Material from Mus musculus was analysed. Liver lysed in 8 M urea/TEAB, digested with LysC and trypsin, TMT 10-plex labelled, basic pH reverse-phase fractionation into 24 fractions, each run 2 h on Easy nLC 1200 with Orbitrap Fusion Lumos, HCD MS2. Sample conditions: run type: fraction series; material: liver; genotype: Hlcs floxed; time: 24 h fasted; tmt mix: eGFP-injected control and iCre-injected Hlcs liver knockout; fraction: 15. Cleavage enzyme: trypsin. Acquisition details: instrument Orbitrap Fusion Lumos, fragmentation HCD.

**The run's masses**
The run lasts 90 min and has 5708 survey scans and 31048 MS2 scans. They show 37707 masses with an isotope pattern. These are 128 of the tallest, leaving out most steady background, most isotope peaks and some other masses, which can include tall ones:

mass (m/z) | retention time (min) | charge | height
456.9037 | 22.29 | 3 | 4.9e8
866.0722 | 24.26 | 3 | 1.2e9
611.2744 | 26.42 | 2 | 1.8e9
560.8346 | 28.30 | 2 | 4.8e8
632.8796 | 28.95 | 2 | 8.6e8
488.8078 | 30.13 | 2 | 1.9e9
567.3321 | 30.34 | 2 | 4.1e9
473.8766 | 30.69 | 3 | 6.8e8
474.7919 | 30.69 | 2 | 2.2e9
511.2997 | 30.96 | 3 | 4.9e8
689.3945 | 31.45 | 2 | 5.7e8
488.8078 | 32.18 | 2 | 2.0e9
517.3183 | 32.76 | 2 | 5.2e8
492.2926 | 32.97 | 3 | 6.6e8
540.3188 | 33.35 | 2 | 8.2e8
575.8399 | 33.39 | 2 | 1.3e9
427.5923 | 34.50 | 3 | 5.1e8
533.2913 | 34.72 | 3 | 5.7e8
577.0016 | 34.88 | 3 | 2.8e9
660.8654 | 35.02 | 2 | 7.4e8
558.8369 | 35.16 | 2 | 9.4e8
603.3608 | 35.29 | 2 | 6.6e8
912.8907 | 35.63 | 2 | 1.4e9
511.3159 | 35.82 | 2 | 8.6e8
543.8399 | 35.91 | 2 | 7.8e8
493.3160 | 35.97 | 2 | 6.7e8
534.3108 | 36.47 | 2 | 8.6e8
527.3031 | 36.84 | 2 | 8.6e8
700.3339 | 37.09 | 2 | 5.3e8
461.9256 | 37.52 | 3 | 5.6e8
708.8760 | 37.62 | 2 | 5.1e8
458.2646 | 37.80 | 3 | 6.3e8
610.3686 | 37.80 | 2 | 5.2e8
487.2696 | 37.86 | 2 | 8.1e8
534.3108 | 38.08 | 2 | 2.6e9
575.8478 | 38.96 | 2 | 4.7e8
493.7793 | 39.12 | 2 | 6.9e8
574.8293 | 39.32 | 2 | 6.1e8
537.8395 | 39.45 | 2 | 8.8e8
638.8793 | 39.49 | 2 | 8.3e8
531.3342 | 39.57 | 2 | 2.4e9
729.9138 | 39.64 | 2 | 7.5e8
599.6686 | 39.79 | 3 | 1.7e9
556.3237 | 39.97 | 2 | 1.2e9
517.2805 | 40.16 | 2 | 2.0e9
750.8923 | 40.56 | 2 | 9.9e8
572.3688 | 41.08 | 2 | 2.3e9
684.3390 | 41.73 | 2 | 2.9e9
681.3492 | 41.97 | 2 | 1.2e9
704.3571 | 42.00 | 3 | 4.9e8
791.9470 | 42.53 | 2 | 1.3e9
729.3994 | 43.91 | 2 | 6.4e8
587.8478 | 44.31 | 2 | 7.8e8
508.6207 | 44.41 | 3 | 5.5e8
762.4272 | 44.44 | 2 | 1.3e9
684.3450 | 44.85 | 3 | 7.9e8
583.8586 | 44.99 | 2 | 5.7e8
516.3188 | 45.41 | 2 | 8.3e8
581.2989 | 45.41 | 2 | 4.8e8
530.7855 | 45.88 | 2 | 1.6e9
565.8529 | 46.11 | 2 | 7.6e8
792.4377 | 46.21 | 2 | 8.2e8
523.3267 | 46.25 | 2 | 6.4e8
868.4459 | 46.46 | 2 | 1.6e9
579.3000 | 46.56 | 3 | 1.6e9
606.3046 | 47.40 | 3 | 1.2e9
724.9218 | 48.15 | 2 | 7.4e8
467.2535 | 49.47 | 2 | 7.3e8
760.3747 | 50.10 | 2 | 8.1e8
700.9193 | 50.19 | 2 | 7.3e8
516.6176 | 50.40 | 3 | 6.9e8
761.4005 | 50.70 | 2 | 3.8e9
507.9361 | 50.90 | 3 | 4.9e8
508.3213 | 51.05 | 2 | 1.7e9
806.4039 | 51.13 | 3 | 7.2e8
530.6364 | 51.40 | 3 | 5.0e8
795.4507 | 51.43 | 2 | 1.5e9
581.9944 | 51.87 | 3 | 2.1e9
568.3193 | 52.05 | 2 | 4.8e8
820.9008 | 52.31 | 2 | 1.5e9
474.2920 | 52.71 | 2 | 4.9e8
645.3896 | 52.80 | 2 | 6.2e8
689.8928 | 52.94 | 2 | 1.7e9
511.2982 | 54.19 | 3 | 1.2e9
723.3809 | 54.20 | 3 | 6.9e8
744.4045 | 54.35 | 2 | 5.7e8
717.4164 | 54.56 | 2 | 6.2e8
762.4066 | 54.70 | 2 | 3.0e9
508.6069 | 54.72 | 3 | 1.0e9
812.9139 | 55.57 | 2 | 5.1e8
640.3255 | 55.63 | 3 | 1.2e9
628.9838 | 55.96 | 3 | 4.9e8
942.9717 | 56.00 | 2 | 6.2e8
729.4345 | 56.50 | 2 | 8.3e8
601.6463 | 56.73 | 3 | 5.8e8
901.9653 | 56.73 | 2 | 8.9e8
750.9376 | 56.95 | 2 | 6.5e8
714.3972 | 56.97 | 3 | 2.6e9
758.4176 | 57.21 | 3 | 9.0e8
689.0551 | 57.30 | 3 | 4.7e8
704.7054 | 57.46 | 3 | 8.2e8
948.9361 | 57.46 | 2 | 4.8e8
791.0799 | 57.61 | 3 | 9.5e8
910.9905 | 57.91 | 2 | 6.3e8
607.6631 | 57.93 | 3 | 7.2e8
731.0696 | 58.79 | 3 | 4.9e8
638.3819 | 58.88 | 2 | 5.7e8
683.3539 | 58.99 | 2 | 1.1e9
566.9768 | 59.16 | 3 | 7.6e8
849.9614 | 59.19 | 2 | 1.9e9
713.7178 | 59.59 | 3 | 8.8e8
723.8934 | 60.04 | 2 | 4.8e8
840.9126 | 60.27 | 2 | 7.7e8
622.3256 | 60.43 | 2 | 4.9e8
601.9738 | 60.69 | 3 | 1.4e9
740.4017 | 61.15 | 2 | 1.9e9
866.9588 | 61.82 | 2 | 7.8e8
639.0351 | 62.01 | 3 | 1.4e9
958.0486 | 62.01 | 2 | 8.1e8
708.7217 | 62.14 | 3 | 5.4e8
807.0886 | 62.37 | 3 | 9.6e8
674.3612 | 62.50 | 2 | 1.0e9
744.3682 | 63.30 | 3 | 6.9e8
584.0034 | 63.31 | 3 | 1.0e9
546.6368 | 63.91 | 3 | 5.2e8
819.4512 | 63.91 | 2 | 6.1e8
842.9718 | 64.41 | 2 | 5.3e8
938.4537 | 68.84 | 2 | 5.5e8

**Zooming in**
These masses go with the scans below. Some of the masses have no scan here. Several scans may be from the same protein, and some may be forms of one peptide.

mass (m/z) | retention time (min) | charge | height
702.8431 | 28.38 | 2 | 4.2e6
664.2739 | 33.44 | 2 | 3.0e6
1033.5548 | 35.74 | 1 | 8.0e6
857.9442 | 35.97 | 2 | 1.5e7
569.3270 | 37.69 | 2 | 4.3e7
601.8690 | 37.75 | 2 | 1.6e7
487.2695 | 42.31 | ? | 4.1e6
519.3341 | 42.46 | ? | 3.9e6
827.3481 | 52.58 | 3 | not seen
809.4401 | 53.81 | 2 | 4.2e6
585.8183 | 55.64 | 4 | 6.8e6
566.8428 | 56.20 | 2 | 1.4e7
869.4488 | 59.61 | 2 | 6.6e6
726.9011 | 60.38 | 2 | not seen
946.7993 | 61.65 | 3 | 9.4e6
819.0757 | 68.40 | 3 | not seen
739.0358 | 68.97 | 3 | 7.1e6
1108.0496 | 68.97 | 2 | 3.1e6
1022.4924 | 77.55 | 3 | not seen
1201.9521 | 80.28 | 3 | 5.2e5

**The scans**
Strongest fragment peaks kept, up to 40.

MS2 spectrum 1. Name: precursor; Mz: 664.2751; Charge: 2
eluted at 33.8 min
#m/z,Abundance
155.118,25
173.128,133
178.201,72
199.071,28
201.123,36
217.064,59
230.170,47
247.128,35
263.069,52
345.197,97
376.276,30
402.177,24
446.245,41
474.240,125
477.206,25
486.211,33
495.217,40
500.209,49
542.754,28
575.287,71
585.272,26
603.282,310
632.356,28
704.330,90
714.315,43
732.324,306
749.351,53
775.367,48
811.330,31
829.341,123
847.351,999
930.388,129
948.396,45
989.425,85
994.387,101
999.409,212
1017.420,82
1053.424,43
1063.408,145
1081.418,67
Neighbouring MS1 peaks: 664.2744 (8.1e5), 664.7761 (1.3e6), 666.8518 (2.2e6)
Best hit: [+229.1629]-DEEEDM[+15.9949]SLD (0.99)
Annotation: 847.351 = b5, 603.282 = b3, 732.324 = b4, 1063.408 = b7-H2O, 173.128 = internal-SL-CO, 930.388 = b6-CH4SO, 474.240 = b2, 829.341 = b5-H2O, 994.387 = b6, 345.197 = b1, 704.330 = a4, 1017.420 = b7-CH4SO, 575.287 = a3, 1081.418 = b7, 263.069 = internal-DM[+15.9949], 230.170 = cleaved tag, 1053.424 = a7, 714.315 = b4-H2O, 446.245 = a2, 201.123 = internal-SL, 247.128 = y2, 585.272 = b3-H2O

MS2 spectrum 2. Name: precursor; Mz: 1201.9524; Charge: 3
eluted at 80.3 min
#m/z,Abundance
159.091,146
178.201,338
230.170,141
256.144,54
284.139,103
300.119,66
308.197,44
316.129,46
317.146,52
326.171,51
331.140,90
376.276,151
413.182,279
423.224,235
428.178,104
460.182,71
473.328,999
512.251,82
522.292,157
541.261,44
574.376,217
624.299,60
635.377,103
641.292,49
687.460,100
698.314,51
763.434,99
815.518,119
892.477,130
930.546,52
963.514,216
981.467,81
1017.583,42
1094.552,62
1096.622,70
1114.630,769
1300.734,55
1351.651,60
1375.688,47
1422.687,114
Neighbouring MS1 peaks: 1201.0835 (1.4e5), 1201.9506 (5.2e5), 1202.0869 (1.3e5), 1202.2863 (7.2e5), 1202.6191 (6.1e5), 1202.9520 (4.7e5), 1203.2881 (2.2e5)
Best hit: SGWEPPLDVLQEAPWEVEGLASVPSDQLTPK[+229.1629] (0.99)
Annotation: 473.328 = y2, 1114.630 = y8, 413.182 = internal-WEP, 423.224 = internal-PPLD, 574.376 = y3, 522.292 = internal-PPLDV, 376.276 = y1, 159.091 = imm W, 230.170 = cleaved tag, 815.518 = y5, 1422.687 = b13, 428.178 = internal-PSDQ, 635.377 = internal-PPLDVL, 284.139 = internal-PW, 687.460 = y4, 331.140 = b3, 512.251 = internal-PWEV, 981.467 = b9, 460.182 = b4, 1096.622 = y8-H2O, 300.119 = internal-PSD, 1094.552 = b10, 1351.651 = b12, 1300.734 = y10, 256.144 = internal-PW-CO, 930.546 = y6, 698.314 = internal-PWEVEG, 326.171 = internal-PLD, 641.292 = internal-PWEVE, 316.129 = internal-WE, 541.261 = internal-PSDQL, 308.197 = internal-PPL, 1017.583 = y7

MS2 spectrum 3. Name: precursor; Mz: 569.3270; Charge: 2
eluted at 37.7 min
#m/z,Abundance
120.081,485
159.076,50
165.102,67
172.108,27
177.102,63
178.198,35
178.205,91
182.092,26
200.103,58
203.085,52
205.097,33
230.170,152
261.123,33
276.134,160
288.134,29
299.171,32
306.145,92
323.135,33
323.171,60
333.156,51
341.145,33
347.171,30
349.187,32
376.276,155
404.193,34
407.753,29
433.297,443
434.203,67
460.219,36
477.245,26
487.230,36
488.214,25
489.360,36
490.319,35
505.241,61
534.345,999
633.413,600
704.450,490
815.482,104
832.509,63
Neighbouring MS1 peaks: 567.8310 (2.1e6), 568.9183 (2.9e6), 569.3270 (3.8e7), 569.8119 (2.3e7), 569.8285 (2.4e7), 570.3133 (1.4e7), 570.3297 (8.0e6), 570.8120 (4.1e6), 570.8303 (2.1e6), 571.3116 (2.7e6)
Best hit: TGFQAVTGK[+229.1629] (0.99)
Annotation: 534.345 = y3, 633.413 = y4, 704.450 = y5, 120.081 = imm F, 433.297 = y2, 276.134 = internal-FQ, 376.276 = y1, 230.170 = cleaved tag, 815.482 = y6-NH3, 306.145 = b3, 434.203 = b4, 832.509 = y6, 177.102 = internal-GF-CO, 505.241 = b5, 200.103 = internal-QA, 333.156 = internal-GFQ, 159.076 = b2, 487.230 = b5-H2O, 404.193 = internal-GFQA, 205.097 = internal-GF, 299.171 = internal-QAV, 347.171 = internal-FQA, 288.134 = b3-H2O, 407.753 = y6-H2O++, 172.108 = internal-QA-CO, 477.245 = a5, 488.214 = b5-NH3

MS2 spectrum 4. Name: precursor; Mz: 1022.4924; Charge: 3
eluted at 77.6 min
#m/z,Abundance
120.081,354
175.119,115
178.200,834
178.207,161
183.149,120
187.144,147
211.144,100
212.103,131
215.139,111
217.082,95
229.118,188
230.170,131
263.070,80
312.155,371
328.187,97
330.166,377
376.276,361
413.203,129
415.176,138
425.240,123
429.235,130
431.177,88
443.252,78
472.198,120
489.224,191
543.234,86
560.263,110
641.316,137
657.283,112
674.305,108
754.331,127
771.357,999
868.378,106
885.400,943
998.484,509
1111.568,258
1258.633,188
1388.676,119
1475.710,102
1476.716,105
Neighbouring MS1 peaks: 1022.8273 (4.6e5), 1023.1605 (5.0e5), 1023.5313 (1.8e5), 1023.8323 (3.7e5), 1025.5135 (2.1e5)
Best hit: LDTLVDFPISDLDM[+15.9949]SEFLINPNAGPC[+57.0215]R (0.95)
Annotation: 771.357 = y7, 885.400 = y8, 998.484 = y9, 330.166 = b3, 312.155 = b3-H2O, 120.081 = imm F, 1111.568 = y10, 489.224 = y4, 1258.633 = y11, 229.118 = b2, 187.144 = internal-TL-CO, 415.176 = y3-NH3, 641.316 = internal-PISDLD, 212.103 = internal-NP, 429.235 = internal-DTLV, 413.203 = internal-PISD, 754.331 = y7-NH3, 425.240 = b4-H2O, 472.198 = y4-NH3, 183.149 = internal-PI-CO, 175.119 = y1, 657.283 = y6-NH3, 215.139 = internal-TL, 560.263 = y5, 674.305 = y6, 868.378 = y8-NH3, 211.144 = internal-PI, 328.187 = internal-LVD, 217.082 = internal-DT, 431.177 = internal-SDLD, 543.234 = y5-NH3, 263.070 = internal-DM[+15.9949], 443.252 = b4

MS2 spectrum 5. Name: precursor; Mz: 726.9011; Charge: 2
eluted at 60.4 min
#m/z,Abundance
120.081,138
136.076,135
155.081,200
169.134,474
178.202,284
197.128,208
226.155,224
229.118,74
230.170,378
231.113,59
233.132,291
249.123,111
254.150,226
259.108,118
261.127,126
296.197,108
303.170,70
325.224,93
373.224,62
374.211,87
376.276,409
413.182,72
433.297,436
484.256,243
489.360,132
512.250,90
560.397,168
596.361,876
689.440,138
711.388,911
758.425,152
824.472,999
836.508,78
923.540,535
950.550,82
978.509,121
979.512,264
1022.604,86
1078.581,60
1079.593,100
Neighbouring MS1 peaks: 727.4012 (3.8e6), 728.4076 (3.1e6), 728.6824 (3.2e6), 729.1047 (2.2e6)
Best hit: EFGPVVIDYGK[+229.1629] (0.99)
Annotation: 824.472 = y5, 711.388 = y4, 596.361 = y3, 923.540 = y6, 169.134 = internal-PV-CO, 433.297 = y2, 376.276 = y1, 230.170 = cleaved tag, 254.150 = internal-GPV, 197.128 = internal-PV, 155.081 = internal-GP, 120.081 = imm F, 136.076 = imm Y, 259.108 = b2-H2O, 249.123 = a2, 296.197 = internal-PVV, 512.250 = b5-H2O, 1022.604 = y7, 229.118 = internal-ID, 413.182 = b4-H2O

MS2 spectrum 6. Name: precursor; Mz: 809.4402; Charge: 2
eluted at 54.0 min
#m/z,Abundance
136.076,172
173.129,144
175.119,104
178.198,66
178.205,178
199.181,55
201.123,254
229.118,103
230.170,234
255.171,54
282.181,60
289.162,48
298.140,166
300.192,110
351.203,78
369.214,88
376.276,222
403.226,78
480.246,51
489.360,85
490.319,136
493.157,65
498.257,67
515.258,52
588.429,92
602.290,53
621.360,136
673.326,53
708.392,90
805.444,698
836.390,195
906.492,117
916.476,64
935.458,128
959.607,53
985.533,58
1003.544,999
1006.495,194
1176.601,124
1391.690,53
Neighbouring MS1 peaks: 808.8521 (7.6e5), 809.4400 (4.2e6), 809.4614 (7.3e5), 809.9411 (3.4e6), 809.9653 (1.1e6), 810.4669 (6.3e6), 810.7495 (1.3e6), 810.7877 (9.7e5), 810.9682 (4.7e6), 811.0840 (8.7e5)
Best hit: SLVESVPTPSMNK[+229.1629] (0.99)
Annotation: 1003.544 = y7, 805.444 = y5, 201.123 = b2, 230.170 = cleaved tag, 376.276 = y1, 173.129 = a2, 621.360 = y3, 490.319 = y2, 906.492 = y6, 300.192 = b3, 229.118 = internal-VE, 708.392 = y4, 498.257 = b5-H2O, 282.181 = b3-H2O, 985.533 = y7-H2O

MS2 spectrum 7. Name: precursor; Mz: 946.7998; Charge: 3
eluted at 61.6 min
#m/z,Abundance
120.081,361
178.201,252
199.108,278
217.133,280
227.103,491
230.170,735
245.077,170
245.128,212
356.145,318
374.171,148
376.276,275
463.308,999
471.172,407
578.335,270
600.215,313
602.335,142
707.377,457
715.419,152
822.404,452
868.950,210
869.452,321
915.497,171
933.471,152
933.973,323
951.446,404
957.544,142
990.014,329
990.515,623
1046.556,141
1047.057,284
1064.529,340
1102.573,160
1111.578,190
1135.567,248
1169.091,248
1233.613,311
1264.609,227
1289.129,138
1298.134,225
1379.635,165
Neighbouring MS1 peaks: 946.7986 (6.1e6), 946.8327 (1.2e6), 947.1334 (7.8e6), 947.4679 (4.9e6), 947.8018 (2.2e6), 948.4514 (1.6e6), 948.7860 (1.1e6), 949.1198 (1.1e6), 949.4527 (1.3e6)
Best hit: FPEEDEILEK[+229.1629]DEALEDEDSK[+229.1629] (0.99)
Annotation: 463.308 = y2, 230.170 = cleaved tag, 990.515 = y13++ isotope, 227.103 = internal-PE, 707.377 = y4, 822.404 = y5, 471.172 = internal-PEED, 951.446 = y6, 120.081 = imm F, 1064.529 = y7, 990.014 = y13++, 933.973 = y12++ isotope, 869.452 = y11++ isotope, 356.145 = internal-PEE, 600.215 = internal-PEEDE, 1047.057 = y14++ isotope, 217.133 = a2, 199.108 = internal-PE-CO, 376.276 = y1, 578.335 = y3, 1135.567 = y8, 1264.609 = y9, 245.128 = b2, 868.950 = y11++, 245.077 = internal-ED, 1379.635 = y10, 1102.573 = y15-NH3++, 715.419 = internal-LEK[+229.1629]D, 933.471 = y12++, 374.171 = b3, 602.335 = internal-EK[+229.1629]D, 1046.556 = y14++, 1289.129 = y18-NH3++

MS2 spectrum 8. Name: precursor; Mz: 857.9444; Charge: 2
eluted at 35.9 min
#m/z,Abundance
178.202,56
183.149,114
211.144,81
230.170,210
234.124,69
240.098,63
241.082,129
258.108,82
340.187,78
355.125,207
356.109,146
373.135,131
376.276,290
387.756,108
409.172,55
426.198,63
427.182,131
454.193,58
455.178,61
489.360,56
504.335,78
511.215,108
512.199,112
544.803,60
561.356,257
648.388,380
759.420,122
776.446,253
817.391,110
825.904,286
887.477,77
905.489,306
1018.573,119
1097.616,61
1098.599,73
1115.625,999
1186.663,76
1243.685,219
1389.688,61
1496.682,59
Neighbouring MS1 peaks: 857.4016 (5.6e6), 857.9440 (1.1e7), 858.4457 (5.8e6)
Best hit: QEDVGAPLEQSGQK[+229.1629] (0.99)
Annotation: 1115.625 = y8, 648.388 = y4, 905.489 = y6, 376.276 = y1, 561.356 = y3, 776.446 = y5, 1243.685 = y10, 230.170 = cleaved tag, 355.125 = b3-H2O, 356.109 = b3-NH3, 373.135 = b3, 241.082 = b2-NH3, 759.420 = y5-NH3, 1018.573 = y7, 183.149 = internal-PL-CO, 512.199 = b5-NH3, 511.215 = b5-H2O, 258.108 = b2, 211.144 = internal-PL, 340.187 = internal-PLE, 504.335 = y2, 887.477 = y6-H2O, 1186.663 = y9, 1098.599 = y8-NH3, 240.098 = b2-H2O, 455.178 = b4-NH3, 1097.616 = y8-H2O, 454.193 = b4-H2O

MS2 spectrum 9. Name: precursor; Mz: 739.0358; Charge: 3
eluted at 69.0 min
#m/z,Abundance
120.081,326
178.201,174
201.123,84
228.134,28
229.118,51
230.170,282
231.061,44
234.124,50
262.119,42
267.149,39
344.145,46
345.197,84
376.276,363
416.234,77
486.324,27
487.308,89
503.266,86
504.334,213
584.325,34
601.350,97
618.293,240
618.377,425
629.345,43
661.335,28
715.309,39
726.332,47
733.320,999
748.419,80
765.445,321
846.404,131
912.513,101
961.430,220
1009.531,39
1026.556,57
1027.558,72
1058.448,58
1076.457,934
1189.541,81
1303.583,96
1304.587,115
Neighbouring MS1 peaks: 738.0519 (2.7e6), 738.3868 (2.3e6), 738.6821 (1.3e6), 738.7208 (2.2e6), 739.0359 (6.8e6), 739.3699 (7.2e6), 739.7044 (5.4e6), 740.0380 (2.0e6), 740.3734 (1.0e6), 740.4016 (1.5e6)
Best hit: [+229.1629]-DASDDLDDLNFFNQK[+229.1629] (0.99)
Annotation: 733.320 = b5, 1076.457 = b8, 618.377 = y3, 376.276 = y1, 120.081 = imm F, 765.445 = y4, 230.170 = cleaved tag, 618.293 = b4, 961.430 = b7, 504.334 = y2, 846.404 = b6, 1304.587 = b10 isotope, 912.513 = y5, 601.350 = y3-NH3, 1303.583 = b10, 487.308 = y2-NH3, 503.266 = b3, 345.197 = b1, 201.123 = internal-DL-CO, 1189.541 = b9, 748.419 = y4-NH3, 416.234 = b2, 1027.558 = y6 isotope, 1058.448 = b8-H2O, 1026.556 = y6, 229.118 = internal-DL, 234.124 = internal-NF-CO, 344.145 = internal-DDL, 231.061 = internal-DD, 262.119 = internal-NF, 715.309 = b5-H2O, 1009.531 = y6-NH3, 228.134 = internal-LN, 486.324 = y2-H2O

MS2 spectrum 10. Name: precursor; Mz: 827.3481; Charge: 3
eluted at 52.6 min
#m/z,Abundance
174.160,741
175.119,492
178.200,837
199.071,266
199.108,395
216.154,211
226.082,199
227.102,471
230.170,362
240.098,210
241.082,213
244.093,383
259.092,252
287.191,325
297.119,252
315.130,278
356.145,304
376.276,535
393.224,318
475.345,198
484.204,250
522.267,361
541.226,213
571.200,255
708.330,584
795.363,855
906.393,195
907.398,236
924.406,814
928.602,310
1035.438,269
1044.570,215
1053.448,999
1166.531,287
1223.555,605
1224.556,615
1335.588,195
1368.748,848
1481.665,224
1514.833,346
Best hit: ESENEANPEEQGLEESGEEFAR (0.90)
Annotation: 1053.448 = y9, 795.363 = y7, 924.406 = y8, 1224.556 = y11 isotope, 1223.555 = y11, 708.330 = y6, 175.119 = y1, 522.267 = y4, 393.224 = y3, 356.145 = internal-PEE, 1166.531 = y10, 315.130 = internal-NEA, 1035.438 = y9-H2O, 199.071 = b2-H2O, 571.200 = b5-H2O, 297.119 = internal-NEA-H2O, 484.204 = internal-PEEQ, 541.226 = internal-PEEQG, 906.393 = y8-H2O

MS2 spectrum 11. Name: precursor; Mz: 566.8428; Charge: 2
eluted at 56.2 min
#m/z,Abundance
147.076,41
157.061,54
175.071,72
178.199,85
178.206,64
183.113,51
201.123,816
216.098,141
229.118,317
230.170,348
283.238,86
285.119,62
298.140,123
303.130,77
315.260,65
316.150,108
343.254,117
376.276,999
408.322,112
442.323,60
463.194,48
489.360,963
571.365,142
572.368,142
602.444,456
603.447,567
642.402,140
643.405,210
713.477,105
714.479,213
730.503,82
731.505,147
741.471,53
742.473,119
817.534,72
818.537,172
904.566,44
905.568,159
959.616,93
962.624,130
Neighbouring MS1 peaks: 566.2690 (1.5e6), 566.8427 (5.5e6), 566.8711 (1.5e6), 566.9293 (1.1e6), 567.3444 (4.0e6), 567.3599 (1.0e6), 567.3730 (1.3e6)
Best hit: DLSSQLLK[+229.1629] (0.99)
Annotation: 376.276 = y1, 489.360 = y2, 201.123 = a2, 602.444 = y3, 230.170 = cleaved tag, 229.118 = b2, 216.098 = internal-SQ, 298.140 = b3-H2O, 316.150 = b3, 713.477 = y4-NH3, 730.503 = y4, 303.130 = internal-SSQ, 175.071 = internal-SS, 817.534 = y5, 285.119 = internal-SSQ-H2O, 157.061 = internal-SS-H2O, 904.566 = y6, 147.076 = internal-SS-CO

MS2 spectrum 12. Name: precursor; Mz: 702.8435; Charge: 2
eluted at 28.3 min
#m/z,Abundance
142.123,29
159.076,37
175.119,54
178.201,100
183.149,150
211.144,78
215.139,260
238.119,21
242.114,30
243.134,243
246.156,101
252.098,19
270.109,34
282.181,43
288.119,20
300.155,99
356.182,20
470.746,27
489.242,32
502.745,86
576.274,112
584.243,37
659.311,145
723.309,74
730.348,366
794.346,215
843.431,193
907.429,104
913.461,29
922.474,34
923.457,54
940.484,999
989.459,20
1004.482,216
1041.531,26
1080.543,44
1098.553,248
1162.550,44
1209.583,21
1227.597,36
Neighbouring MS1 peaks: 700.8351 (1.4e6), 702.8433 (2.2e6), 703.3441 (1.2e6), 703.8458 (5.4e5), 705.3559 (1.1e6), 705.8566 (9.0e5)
Best hit: LEGTPLAM[+15.9949]SNEAR (0.99)
Annotation: 940.484 = y9-CH4SO, 730.348 = y7-CH4SO, 215.139 = a2, 1098.553 = y11-CH4SO, 243.134 = b2, 1004.482 = y9, 794.346 = y7, 843.431 = y8-CH4SO, 659.311 = y6-CH4SO, 576.274 = y5, 907.429 = y8, 246.156 = y2, 300.155 = b3, 502.745 = y9++, 723.309 = y6, 175.119 = y1, 1162.550 = y11, 282.181 = internal-PLA, 1227.597 = y12-CH4SO, 270.109 = internal-EGT-H2O, 489.242 = y4, 470.746 = y9-CH4SO++, 1041.531 = y10-CH4SO, 288.119 = internal-EGT

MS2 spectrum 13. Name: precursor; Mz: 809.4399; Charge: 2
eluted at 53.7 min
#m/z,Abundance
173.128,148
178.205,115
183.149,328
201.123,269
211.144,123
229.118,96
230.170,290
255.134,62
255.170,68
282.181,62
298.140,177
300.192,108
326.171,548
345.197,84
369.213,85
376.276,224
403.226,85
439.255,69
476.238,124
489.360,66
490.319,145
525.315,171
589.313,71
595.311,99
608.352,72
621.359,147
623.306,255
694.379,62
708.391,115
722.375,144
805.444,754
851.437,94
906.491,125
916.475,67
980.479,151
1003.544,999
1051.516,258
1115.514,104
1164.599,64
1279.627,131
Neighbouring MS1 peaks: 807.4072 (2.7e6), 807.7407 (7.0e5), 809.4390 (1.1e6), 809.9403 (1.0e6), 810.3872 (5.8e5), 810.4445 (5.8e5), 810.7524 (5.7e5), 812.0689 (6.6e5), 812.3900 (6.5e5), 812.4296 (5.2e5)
Same precursor as scan 6 and at about the same time. The peaks in common include scan 6's b3, y1, y2, y3, y4, y5, y6 and y7.
Best hit: SLVESVPTPSMNK[+229.1629] (0.99)
Annotation: 1003.544 = y7, 805.444 = y5, 230.170 = cleaved tag, 201.123 = b2, 376.276 = y1, 173.128 = a2, 621.359 = y3, 490.319 = y2, 906.491 = y6, 708.391 = y4, 300.192 = b3, 229.118 = internal-VE, 282.181 = b3-H2O, 694.379 = b7-H2O

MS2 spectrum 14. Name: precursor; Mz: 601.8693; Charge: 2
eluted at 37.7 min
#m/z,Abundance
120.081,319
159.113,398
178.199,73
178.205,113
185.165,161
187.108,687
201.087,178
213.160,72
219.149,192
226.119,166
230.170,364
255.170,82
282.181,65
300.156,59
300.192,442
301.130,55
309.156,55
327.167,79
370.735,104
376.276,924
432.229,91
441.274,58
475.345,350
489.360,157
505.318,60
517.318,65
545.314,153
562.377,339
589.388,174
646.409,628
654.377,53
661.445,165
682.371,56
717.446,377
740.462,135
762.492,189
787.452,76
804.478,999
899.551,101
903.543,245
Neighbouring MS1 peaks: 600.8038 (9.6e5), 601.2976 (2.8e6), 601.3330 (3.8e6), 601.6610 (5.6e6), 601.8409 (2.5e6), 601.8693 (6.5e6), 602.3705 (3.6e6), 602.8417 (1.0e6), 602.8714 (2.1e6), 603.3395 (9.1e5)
Best hit: SVLVSAGNVK[+229.1629] (0.99)
Annotation: 804.478 = y6, 376.276 = y1, 187.108 = b2, 646.409 = y4, 300.192 = b3, 159.113 = a2, 717.446 = y5, 230.170 = cleaved tag, 475.345 = y2, 903.543 = y7, 589.388 = y3, 185.165 = internal-VL-CO, 787.452 = y6-NH3, 213.160 = internal-VL, 282.181 = b3-H2O

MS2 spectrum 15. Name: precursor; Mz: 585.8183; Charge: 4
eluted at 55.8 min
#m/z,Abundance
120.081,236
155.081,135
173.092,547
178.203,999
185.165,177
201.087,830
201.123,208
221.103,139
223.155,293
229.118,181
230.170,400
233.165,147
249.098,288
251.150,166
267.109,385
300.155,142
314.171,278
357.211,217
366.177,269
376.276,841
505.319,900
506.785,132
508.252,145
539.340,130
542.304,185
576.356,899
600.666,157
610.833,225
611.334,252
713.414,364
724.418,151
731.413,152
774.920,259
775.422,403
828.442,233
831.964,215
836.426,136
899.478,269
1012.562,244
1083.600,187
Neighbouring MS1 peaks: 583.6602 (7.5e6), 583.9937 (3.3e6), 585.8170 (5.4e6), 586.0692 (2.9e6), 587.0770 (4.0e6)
Best hit: AELVEHISQLHALADHAEK[+229.1629] (0.99)
Annotation: 505.319 = y2, 576.356 = y3, 376.276 = y1, 201.087 = b2, 173.092 = a2, 775.422 = y12++ isotope, 230.170 = cleaved tag, 267.109 = internal-EH, 713.414 = y4, 223.155 = internal-HI-CO, 249.098 = internal-EH-H2O, 314.171 = b3, 899.478 = y6, 366.177 = internal-VEH, 774.920 = y12++, 611.334 = y9++ isotope, 1012.562 = y7, 828.442 = y5, 610.833 = y9++, 357.211 = y4++, 201.123 = internal-IS, 1083.600 = y8, 542.304 = y8++, 229.118 = internal-VE, 251.150 = internal-HI, 300.155 = internal-LAD, 506.785 = y7++

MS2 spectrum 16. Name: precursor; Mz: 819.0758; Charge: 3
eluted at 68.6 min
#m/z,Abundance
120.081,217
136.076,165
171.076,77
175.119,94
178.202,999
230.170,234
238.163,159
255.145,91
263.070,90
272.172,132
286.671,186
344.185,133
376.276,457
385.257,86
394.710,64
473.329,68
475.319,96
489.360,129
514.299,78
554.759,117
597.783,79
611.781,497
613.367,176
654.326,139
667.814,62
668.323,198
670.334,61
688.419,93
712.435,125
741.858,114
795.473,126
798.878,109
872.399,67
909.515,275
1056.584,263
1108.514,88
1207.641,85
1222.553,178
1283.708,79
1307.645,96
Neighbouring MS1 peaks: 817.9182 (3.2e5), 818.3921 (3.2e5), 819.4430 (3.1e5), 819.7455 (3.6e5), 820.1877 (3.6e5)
Best hit: [+229.1629]-ARN[+0.9840]DEYENLFNM[+15.9949]VVEIPR (0.95)
Annotation: 611.781 = b8++, 909.515 = y8-CH4SO, 1056.584 = y9-CH4SO, 230.170 = cleaved tag, 120.081 = imm F, 668.323 = b9++, 286.671 = b3++, 1222.553 = b8, 613.367 = y5, 136.076 = imm Y, 344.185 = b4++, 272.172 = y2, 795.473 = y7-CH4SO, 712.435 = y6, 554.759 = b7++, 741.858 = b10++, 798.878 = b11++, 175.119 = y1, 255.145 = y2-NH3, 1108.514 = b7, 385.257 = y3, 1283.708 = y11-CH4SO, 514.299 = y4, 872.399 = b12++, 670.334 = b4-NH3

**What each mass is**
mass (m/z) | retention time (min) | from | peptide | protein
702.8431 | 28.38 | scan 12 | LEGTPLAM[+15.9949]SNEAR | Apol9b
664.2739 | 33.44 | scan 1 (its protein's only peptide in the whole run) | [+229.1629]-DEEEDM[+15.9949]SLD | Adrm1 (rests on one peptide)
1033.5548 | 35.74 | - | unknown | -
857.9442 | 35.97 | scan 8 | QEDVGAPLEQSGQK[+229.1629] | Eps8l2
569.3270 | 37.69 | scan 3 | TGFQAVTGK[+229.1629] | Eif2s2
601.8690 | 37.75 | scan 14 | SVLVSAGNVK[+229.1629] | Dync1h1
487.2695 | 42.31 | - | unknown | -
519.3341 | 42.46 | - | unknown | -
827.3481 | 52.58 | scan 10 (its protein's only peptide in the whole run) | ESENEANPEEQGLEESGEEFAR | Fam114a1 (rests on one peptide)
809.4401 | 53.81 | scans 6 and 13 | SLVESVPTPSMNK[+229.1629] | Ppa2
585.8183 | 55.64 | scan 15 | AELVEHISQLHALADHAEK[+229.1629] | Apol9b
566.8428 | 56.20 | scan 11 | DLSSQLLK[+229.1629] | Dync1h1
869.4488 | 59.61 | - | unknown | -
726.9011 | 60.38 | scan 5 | EFGPVVIDYGK[+229.1629] | Dync1h1
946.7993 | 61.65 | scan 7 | FPEEDEILEK[+229.1629]DEALEDEDSK[+229.1629] | Eif2s2
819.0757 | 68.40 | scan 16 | [+229.1629]-ARN[+0.9840]DEYENLFNM[+15.9949]VVEIPR | Ppa2
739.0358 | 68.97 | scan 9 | [+229.1629]-DASDDLDDLNFFNQK[+229.1629] | Eif2s2
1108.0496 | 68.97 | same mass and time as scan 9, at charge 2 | [+229.1629]-DASDDLDDLNFFNQK[+229.1629] | Eif2s2
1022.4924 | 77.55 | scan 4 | LDTLVDFPISDLDM[+15.9949]SEFLINPNAGPC[+57.0215]R | Usp15
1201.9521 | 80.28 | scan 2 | SGWEPPLDVLQEAPWEVEGLASVPSDQLTPK[+229.1629] | Eps8l2

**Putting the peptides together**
- Scans 2 and 8: 2 peptides of Epidermal growth factor receptor kinase substrate 8-like protein 2 (Eps8l2, Q99K30). These scans cover residues 424-454 and 554-567 of its 729 residues.
- Scans 3, 7 and 9: 3 peptides of Eukaryotic translation initiation factor 2 subunit 2 (Eif2s2, Q99L45). These scans cover residues 65-79, 133-152 and 314-322 of its 331 residues.
- Scans 5, 11 and 14: 3 peptides of Cytoplasmic dynein 1 heavy chain 1 (Dync1h1, Q9JHU4). These scans cover residues 385-392, 1099-1109 and 2093-2102 of its 4644 residues.
- Scans 6, 13 and 16: 2 peptides of Inorganic pyrophosphatase 2, mitochondrial (Ppa2, Q91VM9). These scans cover residues 78-95 and 304-316 of its 330 residues.
- Scans 12 and 15: 2 peptides of Apolipoprotein L 9b (Apol9b, Q8C7I4). These scans cover residues 72-90 and 240-252 of its 310 residues.